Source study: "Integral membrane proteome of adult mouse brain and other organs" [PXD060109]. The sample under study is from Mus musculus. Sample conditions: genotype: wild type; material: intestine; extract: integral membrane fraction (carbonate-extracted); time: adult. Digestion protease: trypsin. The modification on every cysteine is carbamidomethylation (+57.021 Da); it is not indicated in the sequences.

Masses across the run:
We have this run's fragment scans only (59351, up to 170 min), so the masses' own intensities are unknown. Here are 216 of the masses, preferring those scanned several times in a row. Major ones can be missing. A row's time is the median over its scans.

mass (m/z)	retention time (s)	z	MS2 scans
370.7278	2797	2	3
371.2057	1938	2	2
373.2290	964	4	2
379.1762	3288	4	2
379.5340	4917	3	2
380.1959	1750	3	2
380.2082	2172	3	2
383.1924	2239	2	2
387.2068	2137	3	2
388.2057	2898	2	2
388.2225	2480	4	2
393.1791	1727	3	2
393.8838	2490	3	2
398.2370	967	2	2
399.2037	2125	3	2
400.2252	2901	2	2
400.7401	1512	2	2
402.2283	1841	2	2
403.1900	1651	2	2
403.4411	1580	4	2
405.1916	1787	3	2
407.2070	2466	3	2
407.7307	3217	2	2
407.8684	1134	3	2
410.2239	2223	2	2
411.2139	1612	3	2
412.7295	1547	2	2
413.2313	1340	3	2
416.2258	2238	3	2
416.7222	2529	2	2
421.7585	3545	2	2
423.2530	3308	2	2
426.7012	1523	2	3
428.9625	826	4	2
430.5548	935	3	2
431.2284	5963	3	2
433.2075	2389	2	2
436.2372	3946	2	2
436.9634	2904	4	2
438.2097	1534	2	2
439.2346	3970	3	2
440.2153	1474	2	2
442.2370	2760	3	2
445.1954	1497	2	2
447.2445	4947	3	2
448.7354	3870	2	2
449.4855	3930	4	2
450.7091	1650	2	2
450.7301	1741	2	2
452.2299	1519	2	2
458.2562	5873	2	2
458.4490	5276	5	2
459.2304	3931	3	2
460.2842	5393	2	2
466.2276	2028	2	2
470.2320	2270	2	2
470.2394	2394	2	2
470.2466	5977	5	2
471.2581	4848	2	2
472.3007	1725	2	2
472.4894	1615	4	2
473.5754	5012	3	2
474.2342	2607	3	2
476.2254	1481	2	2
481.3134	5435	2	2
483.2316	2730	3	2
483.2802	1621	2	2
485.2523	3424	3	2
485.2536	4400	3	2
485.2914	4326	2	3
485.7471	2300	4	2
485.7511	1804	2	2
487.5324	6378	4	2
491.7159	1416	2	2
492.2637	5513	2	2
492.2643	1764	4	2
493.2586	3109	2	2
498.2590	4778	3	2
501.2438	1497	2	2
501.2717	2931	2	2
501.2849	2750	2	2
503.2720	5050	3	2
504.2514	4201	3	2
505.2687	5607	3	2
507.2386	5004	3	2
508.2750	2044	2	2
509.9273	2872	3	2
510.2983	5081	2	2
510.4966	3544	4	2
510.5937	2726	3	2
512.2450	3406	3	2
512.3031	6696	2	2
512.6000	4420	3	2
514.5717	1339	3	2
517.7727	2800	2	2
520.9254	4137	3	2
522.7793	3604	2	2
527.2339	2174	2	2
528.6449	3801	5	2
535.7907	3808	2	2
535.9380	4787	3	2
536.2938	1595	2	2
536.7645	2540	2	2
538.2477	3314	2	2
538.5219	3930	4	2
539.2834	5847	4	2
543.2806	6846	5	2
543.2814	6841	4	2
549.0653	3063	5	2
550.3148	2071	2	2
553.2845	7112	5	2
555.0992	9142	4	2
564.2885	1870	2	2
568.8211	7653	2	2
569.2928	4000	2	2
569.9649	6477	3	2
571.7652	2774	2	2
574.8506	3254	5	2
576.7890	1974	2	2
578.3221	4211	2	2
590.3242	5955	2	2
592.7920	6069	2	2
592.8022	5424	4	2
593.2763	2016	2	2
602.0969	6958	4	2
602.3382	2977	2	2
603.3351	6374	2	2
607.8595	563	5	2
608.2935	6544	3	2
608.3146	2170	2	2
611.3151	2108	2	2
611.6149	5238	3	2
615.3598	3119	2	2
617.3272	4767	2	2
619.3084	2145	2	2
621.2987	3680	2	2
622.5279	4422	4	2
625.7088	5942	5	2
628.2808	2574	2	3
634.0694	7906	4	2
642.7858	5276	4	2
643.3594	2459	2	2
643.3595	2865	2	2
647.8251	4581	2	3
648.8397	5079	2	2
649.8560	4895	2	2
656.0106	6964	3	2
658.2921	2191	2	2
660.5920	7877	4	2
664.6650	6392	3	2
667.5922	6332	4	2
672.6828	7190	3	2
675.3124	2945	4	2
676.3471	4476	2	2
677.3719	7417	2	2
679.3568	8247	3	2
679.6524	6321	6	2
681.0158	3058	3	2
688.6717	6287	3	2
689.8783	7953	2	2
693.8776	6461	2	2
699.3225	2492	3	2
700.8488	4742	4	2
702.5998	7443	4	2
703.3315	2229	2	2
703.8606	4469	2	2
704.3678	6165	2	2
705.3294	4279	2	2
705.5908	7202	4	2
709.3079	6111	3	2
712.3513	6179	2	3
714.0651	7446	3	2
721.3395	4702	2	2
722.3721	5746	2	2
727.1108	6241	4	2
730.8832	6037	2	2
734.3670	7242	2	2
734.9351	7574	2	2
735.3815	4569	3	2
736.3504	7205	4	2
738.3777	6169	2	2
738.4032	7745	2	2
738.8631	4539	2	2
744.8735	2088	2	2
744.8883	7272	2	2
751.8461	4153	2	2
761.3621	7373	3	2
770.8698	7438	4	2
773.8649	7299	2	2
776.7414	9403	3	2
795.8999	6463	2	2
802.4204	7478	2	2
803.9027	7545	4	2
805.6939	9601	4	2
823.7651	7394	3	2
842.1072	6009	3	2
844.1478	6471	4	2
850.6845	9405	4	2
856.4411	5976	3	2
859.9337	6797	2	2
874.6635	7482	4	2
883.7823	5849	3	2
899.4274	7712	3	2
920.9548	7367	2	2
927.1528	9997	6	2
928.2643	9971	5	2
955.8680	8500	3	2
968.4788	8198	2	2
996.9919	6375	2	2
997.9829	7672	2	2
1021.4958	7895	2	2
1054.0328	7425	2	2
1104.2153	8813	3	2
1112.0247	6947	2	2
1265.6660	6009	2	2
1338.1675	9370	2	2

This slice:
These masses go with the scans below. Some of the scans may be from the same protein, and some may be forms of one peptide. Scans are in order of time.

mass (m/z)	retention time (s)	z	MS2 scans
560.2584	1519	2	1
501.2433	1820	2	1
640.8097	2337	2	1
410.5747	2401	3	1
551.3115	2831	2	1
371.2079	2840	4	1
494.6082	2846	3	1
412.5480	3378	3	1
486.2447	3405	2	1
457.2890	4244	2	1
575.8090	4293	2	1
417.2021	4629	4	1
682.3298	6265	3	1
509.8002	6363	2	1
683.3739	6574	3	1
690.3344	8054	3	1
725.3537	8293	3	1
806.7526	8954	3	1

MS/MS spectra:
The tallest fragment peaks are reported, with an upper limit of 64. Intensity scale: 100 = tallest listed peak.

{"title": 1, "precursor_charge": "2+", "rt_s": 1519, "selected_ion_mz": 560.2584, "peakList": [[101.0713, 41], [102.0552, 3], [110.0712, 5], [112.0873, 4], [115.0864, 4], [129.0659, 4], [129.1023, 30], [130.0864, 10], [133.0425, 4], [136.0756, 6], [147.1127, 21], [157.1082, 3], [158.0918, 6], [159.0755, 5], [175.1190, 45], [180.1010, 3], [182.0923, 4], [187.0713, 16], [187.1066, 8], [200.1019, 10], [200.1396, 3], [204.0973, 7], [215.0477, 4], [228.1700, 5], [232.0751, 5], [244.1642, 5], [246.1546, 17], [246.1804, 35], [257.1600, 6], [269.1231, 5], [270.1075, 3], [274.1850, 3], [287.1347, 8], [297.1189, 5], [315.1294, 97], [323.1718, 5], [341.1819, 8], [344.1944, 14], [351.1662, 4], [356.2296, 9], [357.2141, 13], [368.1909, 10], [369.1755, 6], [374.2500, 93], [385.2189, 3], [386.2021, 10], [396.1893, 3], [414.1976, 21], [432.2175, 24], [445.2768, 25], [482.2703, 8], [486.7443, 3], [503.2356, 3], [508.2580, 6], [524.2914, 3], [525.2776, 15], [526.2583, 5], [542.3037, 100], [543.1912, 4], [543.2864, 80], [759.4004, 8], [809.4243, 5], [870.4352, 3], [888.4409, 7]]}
Suggested sequence: ACEGQENAIK
Posterior probability: 75%
Other possibilities: none
From: Neuroendocrine convertase 1 (Pcsk1, P63239), if the peptide is right
Fragment assignments:
147.1127: y1 +K
445.2768: y4 +NAI
759.4004: y7 +GQE
888.4409: y8 +E
232.0751: b2 +AC
129.1023: y1-18
130.0864: y1-17
870.4352: y8-18
101.0713: Q immonium
102.0552: E immonium
133.0425: C(cam) immonium

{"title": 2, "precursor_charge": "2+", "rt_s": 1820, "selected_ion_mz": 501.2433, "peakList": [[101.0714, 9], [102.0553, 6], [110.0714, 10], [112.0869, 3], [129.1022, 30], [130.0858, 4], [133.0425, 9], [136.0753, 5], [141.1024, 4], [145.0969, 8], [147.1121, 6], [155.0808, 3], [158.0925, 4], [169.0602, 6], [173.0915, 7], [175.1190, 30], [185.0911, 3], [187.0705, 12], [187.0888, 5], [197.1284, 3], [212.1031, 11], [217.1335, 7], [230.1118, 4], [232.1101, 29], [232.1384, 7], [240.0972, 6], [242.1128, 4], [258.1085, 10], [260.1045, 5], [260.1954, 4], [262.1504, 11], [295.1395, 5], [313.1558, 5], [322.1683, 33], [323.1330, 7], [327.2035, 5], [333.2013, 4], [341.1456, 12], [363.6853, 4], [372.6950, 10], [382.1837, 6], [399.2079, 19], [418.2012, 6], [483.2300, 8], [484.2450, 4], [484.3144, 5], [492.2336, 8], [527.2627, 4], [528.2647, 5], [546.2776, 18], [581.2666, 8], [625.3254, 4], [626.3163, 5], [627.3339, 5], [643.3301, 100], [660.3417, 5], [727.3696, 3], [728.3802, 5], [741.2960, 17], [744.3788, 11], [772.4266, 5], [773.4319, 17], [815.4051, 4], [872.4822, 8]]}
Suggested sequence: EGATPFHSR
Posterior probability: 99%
Other possibilities: none
From: Sodium- and chloride-dependent taurine transporter (Slc6a6, O35316)
Fragment assignments:
175.1190: y1 +R
262.1504: y2 +S
399.2079: y3 +H
546.2776: y4 +F
643.3301: y5 +P
322.1683: y5^2
744.3788: y6 +T
372.6950: y6^2
815.4051: y7 +A
187.0705: b2 +EG
258.1085: b3 +A
158.0925: y1-17
382.1837: y3-17
528.2647: y4-18
625.3254: y5-18
363.6853: y6-18^2
169.0602: b2-18
240.0972: b3-18
341.1456: b4-18
102.0553: a1
230.1118: a3
492.2336: p-18^2
145.0969: int AT-28
155.0808: int AT-18
173.0915: int AT
110.0714: H immonium
112.0869: R-17 immonium

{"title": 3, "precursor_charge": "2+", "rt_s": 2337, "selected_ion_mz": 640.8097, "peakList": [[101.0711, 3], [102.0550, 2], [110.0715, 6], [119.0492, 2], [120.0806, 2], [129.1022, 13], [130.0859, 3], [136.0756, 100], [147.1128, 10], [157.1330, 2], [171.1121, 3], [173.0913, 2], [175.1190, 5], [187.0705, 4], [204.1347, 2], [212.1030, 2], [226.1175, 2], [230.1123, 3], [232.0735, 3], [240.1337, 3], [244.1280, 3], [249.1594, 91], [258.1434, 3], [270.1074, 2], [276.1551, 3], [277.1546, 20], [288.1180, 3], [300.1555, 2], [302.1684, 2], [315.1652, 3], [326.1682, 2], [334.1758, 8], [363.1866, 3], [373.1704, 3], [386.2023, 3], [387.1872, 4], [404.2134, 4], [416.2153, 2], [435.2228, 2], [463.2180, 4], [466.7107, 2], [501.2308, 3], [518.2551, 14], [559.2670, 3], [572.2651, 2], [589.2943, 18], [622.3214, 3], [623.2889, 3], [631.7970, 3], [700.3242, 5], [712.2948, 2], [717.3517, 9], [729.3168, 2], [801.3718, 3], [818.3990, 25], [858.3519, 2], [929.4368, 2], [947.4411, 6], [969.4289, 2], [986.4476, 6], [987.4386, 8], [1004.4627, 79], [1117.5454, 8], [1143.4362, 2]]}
Suggested sequence: YLGETQANQEK
Posterior probability: 99%
Other possibilities: none
From: Monoacylglycerol lipase ABHD2 (Abhd2, Q9QXM0)
Fragment assignments:
147.1128: y1 +K
276.1551: y2 +E
404.2134: y3 +Q
518.2551: y4 +N
589.2943: y5 +A
717.3517: y6 +Q
818.3990: y7 +T
947.4411: y8 +E
1004.4627: y9 +G
1117.5454: y10 +L
277.1546: b2 +YL
334.1758: b3 +G
463.2180: b4 +E
129.1022: y1-18
130.0859: y1-17
258.1434: y2-18
386.2023: y3-18
387.1872: y3-17
501.2308: y4-17
572.2651: y5-17
700.3242: y6-17
801.3718: y7-17
929.4368: y8-18
986.4476: y9-18
249.1594: a2
435.2228: a4
631.7970: p-18^2
171.1121: int LG
187.0705: int GE
212.1030: int TQ-18
230.1123: int TQ
270.1074: int GET-18
288.1180: int GET
300.1555: int LGE
101.0711: Q immonium
102.0550: E immonium
136.0756: Y immonium

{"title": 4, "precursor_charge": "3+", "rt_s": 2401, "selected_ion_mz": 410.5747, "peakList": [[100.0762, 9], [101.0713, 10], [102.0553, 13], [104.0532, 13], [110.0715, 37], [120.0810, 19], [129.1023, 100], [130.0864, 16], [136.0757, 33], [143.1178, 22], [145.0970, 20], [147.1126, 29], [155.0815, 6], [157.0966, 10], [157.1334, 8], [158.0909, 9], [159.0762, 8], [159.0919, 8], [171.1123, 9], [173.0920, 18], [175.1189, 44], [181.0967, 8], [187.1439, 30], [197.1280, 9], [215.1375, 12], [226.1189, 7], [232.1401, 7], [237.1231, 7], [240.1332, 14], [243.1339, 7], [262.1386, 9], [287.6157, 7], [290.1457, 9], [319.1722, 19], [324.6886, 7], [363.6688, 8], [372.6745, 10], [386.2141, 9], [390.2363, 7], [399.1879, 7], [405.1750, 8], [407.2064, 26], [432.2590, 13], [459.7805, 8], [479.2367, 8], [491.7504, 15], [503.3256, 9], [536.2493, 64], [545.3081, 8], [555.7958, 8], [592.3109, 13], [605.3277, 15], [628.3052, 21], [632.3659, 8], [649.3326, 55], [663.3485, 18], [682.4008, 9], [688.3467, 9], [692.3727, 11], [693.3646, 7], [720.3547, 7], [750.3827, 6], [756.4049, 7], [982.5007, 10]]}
Suggested sequence: KVAEGLELKDK
Posterior probability: 90%
Other possibilities: none
From: Delta(14)-sterol reductase TM7SF2 (Tm7sf2, Q71KT5)
Fragment assignments:
147.1126: y1 +K
262.1386: y2 +D
390.2363: y3 +K
503.3256: y4 +L
632.3659: y5 +E
129.1023: y1-18
130.0864: y1-17
102.0553: E immonium

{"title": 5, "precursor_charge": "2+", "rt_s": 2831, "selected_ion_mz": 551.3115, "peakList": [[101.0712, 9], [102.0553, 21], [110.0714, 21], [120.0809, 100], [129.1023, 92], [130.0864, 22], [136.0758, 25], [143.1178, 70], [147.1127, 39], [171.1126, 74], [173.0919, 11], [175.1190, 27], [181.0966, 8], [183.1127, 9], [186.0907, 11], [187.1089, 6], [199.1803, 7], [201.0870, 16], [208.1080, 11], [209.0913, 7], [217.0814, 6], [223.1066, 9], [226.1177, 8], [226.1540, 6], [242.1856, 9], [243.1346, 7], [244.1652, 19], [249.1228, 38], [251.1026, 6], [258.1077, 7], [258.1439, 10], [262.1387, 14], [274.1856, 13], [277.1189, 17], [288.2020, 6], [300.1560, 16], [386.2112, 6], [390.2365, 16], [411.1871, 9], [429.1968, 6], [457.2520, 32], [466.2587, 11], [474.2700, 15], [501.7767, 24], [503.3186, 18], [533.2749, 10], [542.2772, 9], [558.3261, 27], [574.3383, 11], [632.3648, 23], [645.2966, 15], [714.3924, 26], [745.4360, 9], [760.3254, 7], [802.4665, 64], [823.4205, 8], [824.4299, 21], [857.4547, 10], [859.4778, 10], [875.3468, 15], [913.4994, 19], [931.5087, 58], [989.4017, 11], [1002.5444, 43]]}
Compared with scan 4, the neutral mass is about 128.09 Da lighter. The peaks in common include scan 4's y1, y2, y3, y4 and y5.
Suggested sequence: VAEGLELKDK
Posterior probability: 99%
Other possibilities: none
From: Delta(14)-sterol reductase TM7SF2 (Tm7sf2, Q71KT5)
Fragment assignments:
147.1127: y1 +K
262.1387: y2 +D
390.2365: y3 +K
503.3186: y4 +L
632.3648: y5 +E
802.4665: y7 +GL
931.5087: y8 +E
466.2587: y8^2
1002.5444: y9 +A
501.7767: y9^2
171.1126: b2 +VA
300.1560: b3 +E
129.1023: y1-18
130.0864: y1-17
913.4994: y8-18
457.2520: y8-18^2
143.1178: a2
173.0919: int AE-28
201.0870: int AE
242.1856: int LK
243.1346: int LE
258.1077: int AEG
429.1968: int EGLE
102.0553: E immonium

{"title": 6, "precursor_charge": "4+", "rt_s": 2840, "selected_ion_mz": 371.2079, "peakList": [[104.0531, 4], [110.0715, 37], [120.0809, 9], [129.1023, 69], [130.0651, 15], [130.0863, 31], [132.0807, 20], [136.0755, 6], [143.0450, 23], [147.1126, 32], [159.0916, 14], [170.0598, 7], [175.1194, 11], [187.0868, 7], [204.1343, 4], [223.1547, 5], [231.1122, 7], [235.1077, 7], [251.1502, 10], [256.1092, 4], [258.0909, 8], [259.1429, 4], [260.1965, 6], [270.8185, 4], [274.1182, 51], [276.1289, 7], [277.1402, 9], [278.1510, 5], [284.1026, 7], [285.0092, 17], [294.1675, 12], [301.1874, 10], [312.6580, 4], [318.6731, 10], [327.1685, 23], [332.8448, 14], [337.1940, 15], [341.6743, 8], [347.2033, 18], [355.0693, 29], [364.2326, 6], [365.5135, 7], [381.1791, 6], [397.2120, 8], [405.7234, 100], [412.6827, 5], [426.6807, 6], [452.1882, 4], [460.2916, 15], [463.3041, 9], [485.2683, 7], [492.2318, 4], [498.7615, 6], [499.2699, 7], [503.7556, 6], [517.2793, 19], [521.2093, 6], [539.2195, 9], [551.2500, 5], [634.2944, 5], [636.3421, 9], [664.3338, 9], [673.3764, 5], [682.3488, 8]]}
Suggested sequence: DFHKDILKPSPGK
Posterior probability: 90%
Other possibilities: none
From: Sodium- and chloride-dependent taurine transporter (Slc6a6, O35316)
Fragment assignments:
147.1126: y1 +K
204.1343: y2 +G
301.1874: y3 +P
485.2683: y5 +PS
499.2699: b8^2
129.1023: y1-18
130.0863: y1-17
235.1077: a2
110.0715: H immonium
120.0809: F immonium

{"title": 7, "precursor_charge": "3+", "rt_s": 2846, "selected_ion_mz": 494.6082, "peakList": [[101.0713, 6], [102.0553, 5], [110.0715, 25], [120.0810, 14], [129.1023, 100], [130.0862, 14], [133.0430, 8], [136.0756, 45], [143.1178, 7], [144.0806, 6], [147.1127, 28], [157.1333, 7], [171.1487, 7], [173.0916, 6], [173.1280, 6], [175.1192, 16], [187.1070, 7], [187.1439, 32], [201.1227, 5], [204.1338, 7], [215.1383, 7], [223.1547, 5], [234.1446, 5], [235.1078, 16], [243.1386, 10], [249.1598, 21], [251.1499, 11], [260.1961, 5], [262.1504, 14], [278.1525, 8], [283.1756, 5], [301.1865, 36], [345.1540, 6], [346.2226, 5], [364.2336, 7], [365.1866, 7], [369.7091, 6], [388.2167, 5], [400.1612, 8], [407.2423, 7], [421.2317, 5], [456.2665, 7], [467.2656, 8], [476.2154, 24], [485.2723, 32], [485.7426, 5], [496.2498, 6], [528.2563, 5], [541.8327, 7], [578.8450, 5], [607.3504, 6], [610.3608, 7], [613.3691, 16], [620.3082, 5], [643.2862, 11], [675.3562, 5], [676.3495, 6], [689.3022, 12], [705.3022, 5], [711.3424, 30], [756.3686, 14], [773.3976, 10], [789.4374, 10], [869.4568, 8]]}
Same neutral mass as scan 6, at another charge and at about the same time. Shared peaks include that scan's y1, y2, y3 and y5.
Suggested sequence: DFHKDILKPSPGK
Posterior probability: 99%
Other possibilities: none
From: Sodium- and chloride-dependent taurine transporter (Slc6a6, O35316)
Fragment assignments:
147.1127: y1 +K
204.1338: y2 +G
301.1865: y3 +P
388.2167: y4 +S
485.2723: y5 +P
243.1386: y5^2
613.3691: y6 +K
541.8327: y10^2
610.3608: y11^2 +H
407.2423: y11^3
456.2665: y12^3 +F
400.1612: b3 +DFH
528.2563: b4 +K
643.2862: b5 +D
756.3686: b6 +I
869.4568: b7 +L
129.1023: y1-18
130.0862: y1-17
187.1070: y2-17
283.1756: y3-18
467.2656: y5-18
235.1078: a2
110.0715: H immonium
120.0810: F immonium

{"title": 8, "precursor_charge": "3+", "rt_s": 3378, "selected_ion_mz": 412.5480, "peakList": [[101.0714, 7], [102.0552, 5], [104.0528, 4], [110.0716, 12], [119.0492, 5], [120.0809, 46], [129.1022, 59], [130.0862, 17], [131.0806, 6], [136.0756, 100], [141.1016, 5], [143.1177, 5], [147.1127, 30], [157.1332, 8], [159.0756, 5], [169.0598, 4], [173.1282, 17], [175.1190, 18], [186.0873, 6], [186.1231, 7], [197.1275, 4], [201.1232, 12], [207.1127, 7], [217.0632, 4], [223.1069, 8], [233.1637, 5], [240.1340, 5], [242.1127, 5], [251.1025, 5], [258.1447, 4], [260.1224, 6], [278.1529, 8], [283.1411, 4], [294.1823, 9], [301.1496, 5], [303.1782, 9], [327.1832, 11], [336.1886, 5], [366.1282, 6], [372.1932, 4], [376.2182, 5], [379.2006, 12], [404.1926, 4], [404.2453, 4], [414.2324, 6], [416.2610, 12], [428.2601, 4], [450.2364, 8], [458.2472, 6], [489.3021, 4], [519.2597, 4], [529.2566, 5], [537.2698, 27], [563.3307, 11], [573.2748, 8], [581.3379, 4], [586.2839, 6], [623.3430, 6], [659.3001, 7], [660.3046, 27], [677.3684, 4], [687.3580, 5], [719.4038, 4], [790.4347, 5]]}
Suggested sequence: GKDIDGLSATMK
Posterior probability: 99%
Other possibilities: none
From: Mitochondrial potassium channel (Ccdc51, Q3URS9)
Fragment assignments:
147.1127: y1 +K
278.1529: y2 +M
379.2006: y3 +T
450.2364: y4 +A
537.2698: y5 +S
186.1231: b2 +GK
301.1496: b3 +D
414.2324: b4 +I
529.2566: b5 +D
586.2839: b6 +G
129.1022: y1-18
130.0862: y1-17
519.2597: y5-18
283.1411: b3-18
240.1340: int GLS-18
242.1127: int SAT-18
258.1447: int GLS
260.1224: int SAT
104.0528: M immonium

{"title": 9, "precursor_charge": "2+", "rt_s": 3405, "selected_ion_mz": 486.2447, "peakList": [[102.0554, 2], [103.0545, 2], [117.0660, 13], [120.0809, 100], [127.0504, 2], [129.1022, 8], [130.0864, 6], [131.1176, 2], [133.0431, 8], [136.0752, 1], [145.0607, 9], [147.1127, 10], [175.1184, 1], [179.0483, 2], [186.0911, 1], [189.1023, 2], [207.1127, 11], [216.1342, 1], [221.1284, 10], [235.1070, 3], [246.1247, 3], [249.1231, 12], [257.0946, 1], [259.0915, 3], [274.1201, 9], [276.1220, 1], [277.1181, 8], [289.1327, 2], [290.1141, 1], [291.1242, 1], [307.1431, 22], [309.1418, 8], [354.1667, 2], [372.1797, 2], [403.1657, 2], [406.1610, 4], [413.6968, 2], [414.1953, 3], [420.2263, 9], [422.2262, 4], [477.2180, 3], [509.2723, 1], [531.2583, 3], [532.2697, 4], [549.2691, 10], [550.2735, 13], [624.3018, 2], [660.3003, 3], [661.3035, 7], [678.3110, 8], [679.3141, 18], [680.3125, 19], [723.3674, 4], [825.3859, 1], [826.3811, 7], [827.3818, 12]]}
Suggested sequence: TFVDYAQK
Posterior probability: 98%
Other possibilities: none
From: Monoacylglycerol lipase ABHD2 (Abhd2, Q9QXM0)
Fragment assignments:
147.1127: y1 +K
509.2723: y4 +YAQ
624.3018: y5 +D
723.3674: y6 +V
249.1231: b2 +TF
825.3859: b7
129.1022: y1-18
130.0864: y1-17
679.3141: b6-18
221.1284: a2
207.1127: int YA-28
235.1070: int YA
120.0809: F immonium
136.0752: Y immonium

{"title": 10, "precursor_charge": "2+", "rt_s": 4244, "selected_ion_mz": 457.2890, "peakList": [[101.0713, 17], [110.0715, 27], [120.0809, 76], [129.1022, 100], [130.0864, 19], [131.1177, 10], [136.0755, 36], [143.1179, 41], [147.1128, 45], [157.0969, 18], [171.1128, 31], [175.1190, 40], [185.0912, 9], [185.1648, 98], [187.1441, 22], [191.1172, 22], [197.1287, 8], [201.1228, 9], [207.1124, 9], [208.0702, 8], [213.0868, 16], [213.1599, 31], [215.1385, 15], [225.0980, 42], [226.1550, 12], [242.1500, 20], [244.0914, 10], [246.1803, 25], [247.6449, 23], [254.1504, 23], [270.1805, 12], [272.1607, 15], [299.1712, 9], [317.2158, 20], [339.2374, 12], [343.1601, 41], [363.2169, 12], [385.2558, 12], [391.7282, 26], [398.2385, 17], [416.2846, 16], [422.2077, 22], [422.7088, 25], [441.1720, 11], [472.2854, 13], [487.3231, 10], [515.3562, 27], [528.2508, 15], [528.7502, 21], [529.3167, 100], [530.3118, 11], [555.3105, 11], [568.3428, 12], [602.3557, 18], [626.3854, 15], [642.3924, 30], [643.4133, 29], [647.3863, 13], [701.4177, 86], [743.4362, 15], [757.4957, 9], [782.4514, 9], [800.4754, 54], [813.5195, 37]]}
Suggested sequence: IVVDQIVK
Posterior probability: 99%
Other possibilities: none
From: Matrilysin (Mmp7, Q10738)
Fragment assignments:
147.1128: y1 +K
246.1803: y2 +V
487.3231: y4 +QI
602.3557: y5 +D
701.4177: y6 +V
800.4754: y7 +V
213.1599: b2 +IV
555.3105: b5 +VDQ
129.1022: y1-18
130.0864: y1-17
185.1648: a2
343.1601: int VDQ
101.0713: Q immonium
Further peaks fit a co-eluting peptide: VGLQVVAVK (2+), giving b2 157.0969, b3 270.1805, y3 317.2158, b4 398.2385, y4 416.2846, y5 515.3562, y6 643.4133, y8 813.5195

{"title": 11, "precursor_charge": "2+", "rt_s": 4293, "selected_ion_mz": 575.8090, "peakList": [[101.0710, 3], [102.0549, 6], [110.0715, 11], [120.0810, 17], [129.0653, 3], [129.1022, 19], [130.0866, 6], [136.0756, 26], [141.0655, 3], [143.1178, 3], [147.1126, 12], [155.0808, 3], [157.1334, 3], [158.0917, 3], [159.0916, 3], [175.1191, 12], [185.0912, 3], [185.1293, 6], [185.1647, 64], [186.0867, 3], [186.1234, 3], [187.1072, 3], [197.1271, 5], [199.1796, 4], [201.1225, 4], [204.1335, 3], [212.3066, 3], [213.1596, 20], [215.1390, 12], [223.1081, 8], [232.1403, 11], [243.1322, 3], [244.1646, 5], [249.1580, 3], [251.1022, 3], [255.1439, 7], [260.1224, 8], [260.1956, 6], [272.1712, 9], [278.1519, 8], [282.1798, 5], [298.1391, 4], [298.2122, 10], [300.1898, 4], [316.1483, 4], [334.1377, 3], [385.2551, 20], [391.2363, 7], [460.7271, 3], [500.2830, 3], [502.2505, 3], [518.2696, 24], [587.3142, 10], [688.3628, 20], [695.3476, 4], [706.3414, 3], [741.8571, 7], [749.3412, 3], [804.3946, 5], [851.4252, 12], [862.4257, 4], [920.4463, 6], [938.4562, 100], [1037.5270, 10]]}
Suggested sequence: IVSYTSDLPR
Posterior probability: 99%
Other possibilities: none
From: Matrilysin (Mmp7, Q10738)
Fragment assignments:
175.1191: y1 +R
272.1712: y2 +P
385.2551: y3 +L
500.2830: y4 +D
587.3142: y5 +S
688.3628: y6 +T
851.4252: y7 +Y
938.4562: y8 +S
1037.5270: y9 +V
213.1596: b2 +IV
300.1898: b3 +S
158.0917: y1-17
255.1439: y2-17
920.4463: y8-18
460.7271: y8-18^2
282.1798: b3-18
185.1647: a2
187.1072: int VS
223.1081: int SY-28
251.1022: int SY
298.1391: int SDL-18
316.1483: int SDL
136.0756: Y immonium

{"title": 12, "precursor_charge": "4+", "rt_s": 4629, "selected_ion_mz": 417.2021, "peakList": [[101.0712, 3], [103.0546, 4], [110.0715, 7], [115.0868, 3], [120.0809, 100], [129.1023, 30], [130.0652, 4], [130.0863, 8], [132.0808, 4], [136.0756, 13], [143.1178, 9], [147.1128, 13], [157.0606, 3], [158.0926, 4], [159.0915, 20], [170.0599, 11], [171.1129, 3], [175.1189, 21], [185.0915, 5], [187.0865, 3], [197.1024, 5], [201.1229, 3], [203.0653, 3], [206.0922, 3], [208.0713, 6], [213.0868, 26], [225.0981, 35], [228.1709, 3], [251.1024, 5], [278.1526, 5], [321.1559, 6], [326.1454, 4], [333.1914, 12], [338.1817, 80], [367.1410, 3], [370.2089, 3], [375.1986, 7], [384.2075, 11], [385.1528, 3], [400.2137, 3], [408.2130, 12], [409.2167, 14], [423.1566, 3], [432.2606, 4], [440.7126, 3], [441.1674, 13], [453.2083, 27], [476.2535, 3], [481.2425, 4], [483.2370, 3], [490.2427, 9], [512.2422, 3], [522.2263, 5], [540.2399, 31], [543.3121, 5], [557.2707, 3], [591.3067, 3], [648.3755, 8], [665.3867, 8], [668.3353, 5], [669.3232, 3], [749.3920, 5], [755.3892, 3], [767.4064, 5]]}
Suggested sequence: SHTDVKVPDFSDYR
Posterior probability: 99%
Other possibilities: none
From: Cytochrome b-c1 complex subunit Rieske, mitochondrial (Uqcrfs1, Q9CR68)
Fragment assignments:
175.1189: y1 +R
338.1817: y2 +Y
453.2083: y3 +D
225.0981: b2 +SH
326.1454: b3 +T
441.1674: b4 +D
540.2399: b5 +V
668.3353: b6 +K
767.4064: b7 +V
384.2075: b7^2
490.2427: b9^2 +PD
158.0926: y1-17
321.1559: y2-17
522.2263: b5-18
749.3920: b7-18
375.1986: b7-18^2
197.1024: a2
512.2422: a5
185.0915: int PD-28
203.0653: int SD
213.0868: int PD
228.1709: int VK
110.0715: H immonium
120.0809: F immonium
136.0756: Y immonium

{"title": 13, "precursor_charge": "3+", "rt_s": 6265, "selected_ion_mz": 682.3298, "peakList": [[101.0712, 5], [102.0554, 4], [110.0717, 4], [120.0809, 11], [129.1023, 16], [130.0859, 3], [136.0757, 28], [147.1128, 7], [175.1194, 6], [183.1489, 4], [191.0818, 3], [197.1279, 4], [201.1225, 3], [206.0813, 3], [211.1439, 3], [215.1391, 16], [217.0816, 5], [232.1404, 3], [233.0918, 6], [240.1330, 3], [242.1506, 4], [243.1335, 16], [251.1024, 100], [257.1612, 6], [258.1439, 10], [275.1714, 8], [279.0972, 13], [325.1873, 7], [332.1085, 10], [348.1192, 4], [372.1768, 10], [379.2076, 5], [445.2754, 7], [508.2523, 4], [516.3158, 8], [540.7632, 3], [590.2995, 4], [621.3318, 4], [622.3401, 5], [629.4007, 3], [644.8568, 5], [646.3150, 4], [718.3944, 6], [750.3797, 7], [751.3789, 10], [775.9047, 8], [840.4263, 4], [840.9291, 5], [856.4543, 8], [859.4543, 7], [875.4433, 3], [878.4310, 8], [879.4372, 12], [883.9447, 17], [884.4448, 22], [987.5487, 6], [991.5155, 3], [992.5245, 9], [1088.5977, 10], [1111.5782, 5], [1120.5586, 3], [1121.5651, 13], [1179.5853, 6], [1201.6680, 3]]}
Suggested sequence: DYSEDFSLTKDDIAGIQK
Posterior probability: 99%
Other possibilities: none
From: Matrilysin (Mmp7, Q10738)
Fragment assignments:
147.1128: y1 +K
275.1714: y2 +Q
445.2754: y4 +GI
516.3158: y5 +A
629.4007: y6 +I
859.4543: y8 +DD
987.5487: y9 +K
1088.5977: y10 +T
1201.6680: y11 +L
644.8568: y12^2 +S
718.3944: y13^2 +F
775.9047: y14^2 +D
840.4263: y15^2 +E
883.9447: y16^2 +S
279.0972: b2 +DY
129.1023: y1-18
130.0859: y1-17
257.1612: y2-18
258.1439: y2-17
875.4433: y16-17^2
348.1192: b3-18
251.1024: a2
197.1279: int LT-18
201.1225: int SL
215.1391: int LT
217.0816: int SE
242.1506: int IQ
332.1085: int SED
101.0712: Q immonium
102.0554: E immonium
120.0809: F immonium
136.0757: Y immonium
840.9291: y15^2 M+1
884.4448: y16^2 M+1
Further peaks fit a co-eluting peptide: LEELQELEFGR (2+), giving y1 175.1194, y2 232.1404, b2 243.1335, b3 372.1768, y3 379.2076, y4 508.2523, y5 621.3318, y6 750.3797, y7 878.4310, y8 991.5155, y9 1120.5586

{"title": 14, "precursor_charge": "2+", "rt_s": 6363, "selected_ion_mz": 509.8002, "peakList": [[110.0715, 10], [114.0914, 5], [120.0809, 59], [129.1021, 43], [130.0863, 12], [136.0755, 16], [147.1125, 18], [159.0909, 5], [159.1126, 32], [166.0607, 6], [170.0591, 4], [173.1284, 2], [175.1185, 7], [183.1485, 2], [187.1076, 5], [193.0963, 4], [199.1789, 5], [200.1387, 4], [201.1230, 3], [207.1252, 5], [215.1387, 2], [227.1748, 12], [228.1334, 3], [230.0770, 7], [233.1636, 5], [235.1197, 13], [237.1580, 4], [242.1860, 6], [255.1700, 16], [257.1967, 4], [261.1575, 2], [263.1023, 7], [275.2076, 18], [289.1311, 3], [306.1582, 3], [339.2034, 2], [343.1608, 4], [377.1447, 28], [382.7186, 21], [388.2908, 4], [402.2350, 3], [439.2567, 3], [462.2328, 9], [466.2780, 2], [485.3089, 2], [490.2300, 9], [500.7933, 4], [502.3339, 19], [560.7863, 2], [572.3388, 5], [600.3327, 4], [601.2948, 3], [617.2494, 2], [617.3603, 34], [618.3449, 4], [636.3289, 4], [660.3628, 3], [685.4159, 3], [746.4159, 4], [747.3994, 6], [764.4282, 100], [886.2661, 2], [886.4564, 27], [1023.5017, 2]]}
Suggested sequence: CVQKNIKK via the M+1 peak
Posterior probability: 50%
Other possibilities: LLFKASDPK 5%
Different peptides fit this precursor.
Fragment assignments, assuming the first:
147.1125: y1 +K
275.2076: y2 +K
388.2908: y3 +I
502.3339: y4 +N
129.1021: y1-18
130.0863: y1-17
257.1967: y2-18
485.3089: y4-17
500.7933: p-17^2

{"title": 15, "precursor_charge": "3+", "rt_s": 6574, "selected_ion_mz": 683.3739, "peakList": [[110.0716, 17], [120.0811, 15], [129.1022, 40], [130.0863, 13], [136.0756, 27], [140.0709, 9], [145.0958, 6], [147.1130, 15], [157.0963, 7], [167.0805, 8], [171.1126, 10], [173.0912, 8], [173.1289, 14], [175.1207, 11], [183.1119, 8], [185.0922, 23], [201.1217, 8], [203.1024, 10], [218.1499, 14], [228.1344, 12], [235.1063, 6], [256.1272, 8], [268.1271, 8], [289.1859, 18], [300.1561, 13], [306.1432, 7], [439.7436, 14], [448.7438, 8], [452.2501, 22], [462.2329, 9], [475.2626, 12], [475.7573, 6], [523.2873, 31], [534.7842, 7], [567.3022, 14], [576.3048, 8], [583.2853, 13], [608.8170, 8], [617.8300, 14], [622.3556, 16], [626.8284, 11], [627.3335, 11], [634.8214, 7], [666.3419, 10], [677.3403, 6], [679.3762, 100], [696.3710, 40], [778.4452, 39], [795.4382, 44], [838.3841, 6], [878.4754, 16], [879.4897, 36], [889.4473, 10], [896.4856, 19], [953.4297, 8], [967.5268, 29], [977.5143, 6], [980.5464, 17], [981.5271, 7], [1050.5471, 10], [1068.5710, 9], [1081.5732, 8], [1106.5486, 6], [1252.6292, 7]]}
Suggested sequence: KGFSYLVTATTTVGVAYAAK
Posterior probability: 99%
Other possibilities: none
From: Cytochrome b-c1 complex subunit Rieske, mitochondrial (Uqcrfs1, Q9CR68)
Fragment assignments:
147.1130: y1 +K
218.1499: y2 +A
289.1859: y3 +A
145.0958: y3^2
452.2501: y4 +Y
523.2873: y5 +A
622.3556: y6 +V
679.3762: y7 +G
778.4452: y8 +V
879.4897: y9 +T
980.5464: y10 +T
1081.5732: y11 +T
627.3335: y13^2 +TA
583.2853: b5
696.3710: b6 +L
795.4382: b7 +V
896.4856: b8 +T
448.7438: b8^2
967.5268: b9 +A
1068.5710: b10 +T
534.7842: b10^2
129.1022: y1-18
130.0863: y1-17
201.1217: y2-17
878.4754: b8-18
439.7436: b8-18^2
475.2626: b9-18^2
475.7573: b9-17^2
1050.5471: b10-18
576.3048: b11-18^2
626.8284: b12-18^2
157.0963: int VG
171.1126: int VA
173.0912: int TA
185.0922: int TT-18
203.1024: int TT
228.1344: int GVA
235.1063: int FS
306.1432: int AYA
120.0811: F immonium
136.0756: Y immonium

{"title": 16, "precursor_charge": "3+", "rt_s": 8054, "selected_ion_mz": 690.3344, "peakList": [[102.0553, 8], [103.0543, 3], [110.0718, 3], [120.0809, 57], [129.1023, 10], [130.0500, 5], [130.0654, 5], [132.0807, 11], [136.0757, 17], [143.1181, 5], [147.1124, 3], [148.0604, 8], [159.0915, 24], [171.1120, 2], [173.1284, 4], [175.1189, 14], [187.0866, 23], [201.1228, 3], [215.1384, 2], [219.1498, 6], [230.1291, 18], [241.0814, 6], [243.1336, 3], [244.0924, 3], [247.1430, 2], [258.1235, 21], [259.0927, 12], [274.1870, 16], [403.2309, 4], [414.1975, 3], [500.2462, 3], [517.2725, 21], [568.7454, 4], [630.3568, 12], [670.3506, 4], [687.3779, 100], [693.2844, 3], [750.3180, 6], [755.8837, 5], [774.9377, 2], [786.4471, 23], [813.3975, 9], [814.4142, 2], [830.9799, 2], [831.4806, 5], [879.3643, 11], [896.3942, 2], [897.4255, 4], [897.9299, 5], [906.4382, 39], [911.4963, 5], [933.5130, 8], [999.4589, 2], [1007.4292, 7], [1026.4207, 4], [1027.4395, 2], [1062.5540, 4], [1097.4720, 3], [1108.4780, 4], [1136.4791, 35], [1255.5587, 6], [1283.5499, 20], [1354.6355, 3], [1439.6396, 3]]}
Suggested sequence: AWWDRYEEFVGLNEVR
Posterior probability: 99%
Other possibilities: none
From: Mitochondrial potassium channel (Ccdc51, Q3URS9)
Fragment assignments:
175.1189: y1 +R
274.1870: y2 +V
403.2309: y3 +E
517.2725: y4 +N
630.3568: y5 +L
687.3779: y6 +G
786.4471: y7 +V
933.5130: y8 +F
1062.5540: y9 +E
755.8837: y12^2 +RYE
813.3975: y13^2 +D
906.4382: y14^2 +W
258.1235: b2 +AW
1007.4292: b7
1136.4791: b8 +E
568.7454: b8^2
1283.5499: b9 +F
1439.6396: b11 +VG
500.2462: y4-17
670.3506: y6-17
897.4255: y14-18^2
897.9299: y14-17^2
230.1291: a2
1108.4780: a8
1255.5587: a9
143.1181: int GL-28
171.1120: int GL
219.1498: int FV-28
241.0814: int EE-18
244.0924: int NE
247.1430: int FV
259.0927: int EE
414.1975: int GLNE
102.0553: E immonium
120.0809: F immonium
136.0757: Y immonium
159.0915: W immonium

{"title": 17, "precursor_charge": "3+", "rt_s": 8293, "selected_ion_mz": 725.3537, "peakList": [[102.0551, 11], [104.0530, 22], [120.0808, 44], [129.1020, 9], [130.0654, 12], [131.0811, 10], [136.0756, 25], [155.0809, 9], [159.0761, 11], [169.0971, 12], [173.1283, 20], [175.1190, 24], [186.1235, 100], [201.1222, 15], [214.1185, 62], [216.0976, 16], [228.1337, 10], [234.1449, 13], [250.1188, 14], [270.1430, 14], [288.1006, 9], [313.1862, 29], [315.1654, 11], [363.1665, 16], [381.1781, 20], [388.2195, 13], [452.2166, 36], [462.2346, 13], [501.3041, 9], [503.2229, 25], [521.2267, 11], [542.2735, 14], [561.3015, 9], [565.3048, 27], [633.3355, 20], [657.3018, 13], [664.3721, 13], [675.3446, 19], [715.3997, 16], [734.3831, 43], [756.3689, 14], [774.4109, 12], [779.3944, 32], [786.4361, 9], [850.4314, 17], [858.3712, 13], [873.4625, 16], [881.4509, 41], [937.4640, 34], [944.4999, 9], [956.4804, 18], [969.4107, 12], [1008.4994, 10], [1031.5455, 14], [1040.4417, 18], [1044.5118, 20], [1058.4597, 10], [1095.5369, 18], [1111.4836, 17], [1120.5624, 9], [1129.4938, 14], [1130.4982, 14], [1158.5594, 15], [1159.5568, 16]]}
Suggested sequence: NVVSQFVSSMSASADVLAM[+15.9949]SK
Posterior probability: 99%
Other possibilities: none
From: Cytochrome b-c1 complex subunit Rieske, mitochondrial (Uqcrfs1, Q9CR68)
Fragment assignments:
234.1449: y2 +SK
381.1781: y3 +M[+15.9949]
452.2166: y4 +A
565.3048: y5 +L
664.3721: y6 +V
779.3944: y7 +D
850.4314: y8 +A
937.4640: y9 +S
1008.4994: y10 +A
1095.5369: y11 +S
657.3018: y13^2 +SM
214.1185: b2 +NV
313.1862: b3 +V
675.3446: b6 +SQF
774.4109: b7 +V
129.1020: y1-18
363.1665: y3-18
388.2195: y4-64
501.3041: y5-64
715.3997: y7-64
786.4361: y8-64
873.4625: y9-64
944.4999: y10-64
186.1235: a2
131.0811: int SA-28
159.0761: int SA
216.0976: int SQ
315.1654: int VSQ
462.2346: int VSQF
104.0530: M immonium
120.0808: F immonium

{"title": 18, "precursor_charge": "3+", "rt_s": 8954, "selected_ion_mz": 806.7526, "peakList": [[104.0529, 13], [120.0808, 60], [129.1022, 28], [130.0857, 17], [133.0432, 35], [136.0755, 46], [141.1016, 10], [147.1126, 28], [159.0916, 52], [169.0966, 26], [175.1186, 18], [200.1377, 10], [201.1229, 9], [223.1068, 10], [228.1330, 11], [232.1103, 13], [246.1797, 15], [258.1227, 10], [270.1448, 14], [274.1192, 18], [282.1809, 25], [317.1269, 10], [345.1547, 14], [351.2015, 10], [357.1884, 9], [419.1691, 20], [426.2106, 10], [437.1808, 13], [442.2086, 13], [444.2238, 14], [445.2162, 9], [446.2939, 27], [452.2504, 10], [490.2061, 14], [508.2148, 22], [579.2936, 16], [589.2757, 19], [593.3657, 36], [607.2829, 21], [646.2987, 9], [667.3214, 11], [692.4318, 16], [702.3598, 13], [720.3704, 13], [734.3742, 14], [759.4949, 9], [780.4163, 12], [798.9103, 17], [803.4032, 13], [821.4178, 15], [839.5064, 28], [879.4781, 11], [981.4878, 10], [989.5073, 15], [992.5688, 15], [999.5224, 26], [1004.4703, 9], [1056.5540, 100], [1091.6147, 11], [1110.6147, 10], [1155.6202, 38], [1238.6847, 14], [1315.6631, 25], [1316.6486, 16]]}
Suggested sequence: YSWAVITPALCVGCFVFSLVK via the M+1 peak
Posterior probability: 99%
Other possibilities: none
From: Sodium- and chloride-dependent taurine transporter (Slc6a6, O35316)
Fragment assignments:
147.1126: y1 +K
246.1797: y2 +V
446.2939: y4 +SL
593.3657: y5 +F
692.4318: y6 +V
839.5064: y7 +F
999.5224: y8 +C
1056.5540: y9 +G
1155.6202: y10 +V
1315.6631: y11 +C
798.9103: y14^2 +PAL
437.1808: b3 +YSW
508.2148: b4 +A
607.2829: b5 +V
720.3704: b6 +I
821.4178: b7 +T
989.5073: b9 +PA
129.1022: y1-18
130.0857: y1-17
419.1691: b3-18
490.2061: b4-18
589.2757: b5-18
702.3598: b6-18
803.4032: b7-18
223.1068: a2
579.2936: a5
141.1016: int PA-28
169.0966: int PA
201.1229: int SL
258.1227: int WA
270.1448: int TPA
274.1192: int SW
282.1809: int PAL
317.1269: int CVG
345.1547: int SWA
357.1884: int WAV
442.2086: int PALC
444.2238: int SWAV
120.0808: F immonium
133.0432: C(cam) immonium
136.0755: Y immonium
159.0916: W immonium

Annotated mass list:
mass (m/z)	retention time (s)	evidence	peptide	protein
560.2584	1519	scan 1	ACEGQENAIK (uncertain)	Pcsk1, if the peptide is right
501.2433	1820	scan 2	EGATPFHSR	Slc6a6
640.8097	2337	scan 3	YLGETQANQEK	Abhd2
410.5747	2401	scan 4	KVAEGLELKDK	Tm7sf2
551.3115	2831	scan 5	VAEGLELKDK	Tm7sf2
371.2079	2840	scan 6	DFHKDILKPSPGK	Slc6a6
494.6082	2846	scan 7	DFHKDILKPSPGK	Slc6a6
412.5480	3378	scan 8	GKDIDGLSATMK	Ccdc51
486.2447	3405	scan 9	TFVDYAQK	Abhd2
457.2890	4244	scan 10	IVVDQIVK	Mmp7
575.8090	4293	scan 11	IVSYTSDLPR	Mmp7
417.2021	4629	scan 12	SHTDVKVPDFSDYR	Uqcrfs1
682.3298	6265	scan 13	DYSEDFSLTKDDIAGIQK	Mmp7
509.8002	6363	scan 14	CVQKNIKK via the M+1 peak (only a guess)	-
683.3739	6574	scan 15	KGFSYLVTATTTVGVAYAAK	Uqcrfs1
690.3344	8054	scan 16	AWWDRYEEFVGLNEVR	Ccdc51
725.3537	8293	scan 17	NVVSQFVSSMSASADVLAM[+15.9949]SK	Uqcrfs1
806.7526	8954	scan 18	YSWAVITPALCVGCFVFSLVK via the M+1 peak	Slc6a6

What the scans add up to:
- Scans 2, 6, 7 and 18: 3 peptides of Sodium- and chloride-dependent taurine transporter (Slc6a6, O35316). These scans cover residues 12-24, 506-526 and 593-601 of its 621 residues.
- Scans 3 and 9: 2 peptides of Monoacylglycerol lipase ABHD2 (Abhd2, Q9QXM0). These scans cover residues 145-152 and 216-226 of its 425 residues.
- Scans 4 and 5: 2 peptides of Delta(14)-sterol reductase TM7SF2 (Tm7sf2, Q71KT5). These scans cover residues 83-93 of its 418 residues.
- Scans 8 and 16: 2 peptides of Mitochondrial potassium channel (Ccdc51, Q3URS9). These scans cover residues 78-93 and 288-299 of its 406 residues.
- Scans 10, 11 and 13: 3 peptides of Matrilysin (Mmp7, Q10738). These scans cover residues 113-130 and 239-256 of its 264 residues.
- Scans 12, 15 and 17: 3 peptides of Cytochrome b-c1 complex subunit Rieske, mitochondrial (Uqcrfs1, Q9CR68). These scans cover residues 79-92 and 111-151 of its 274 residues.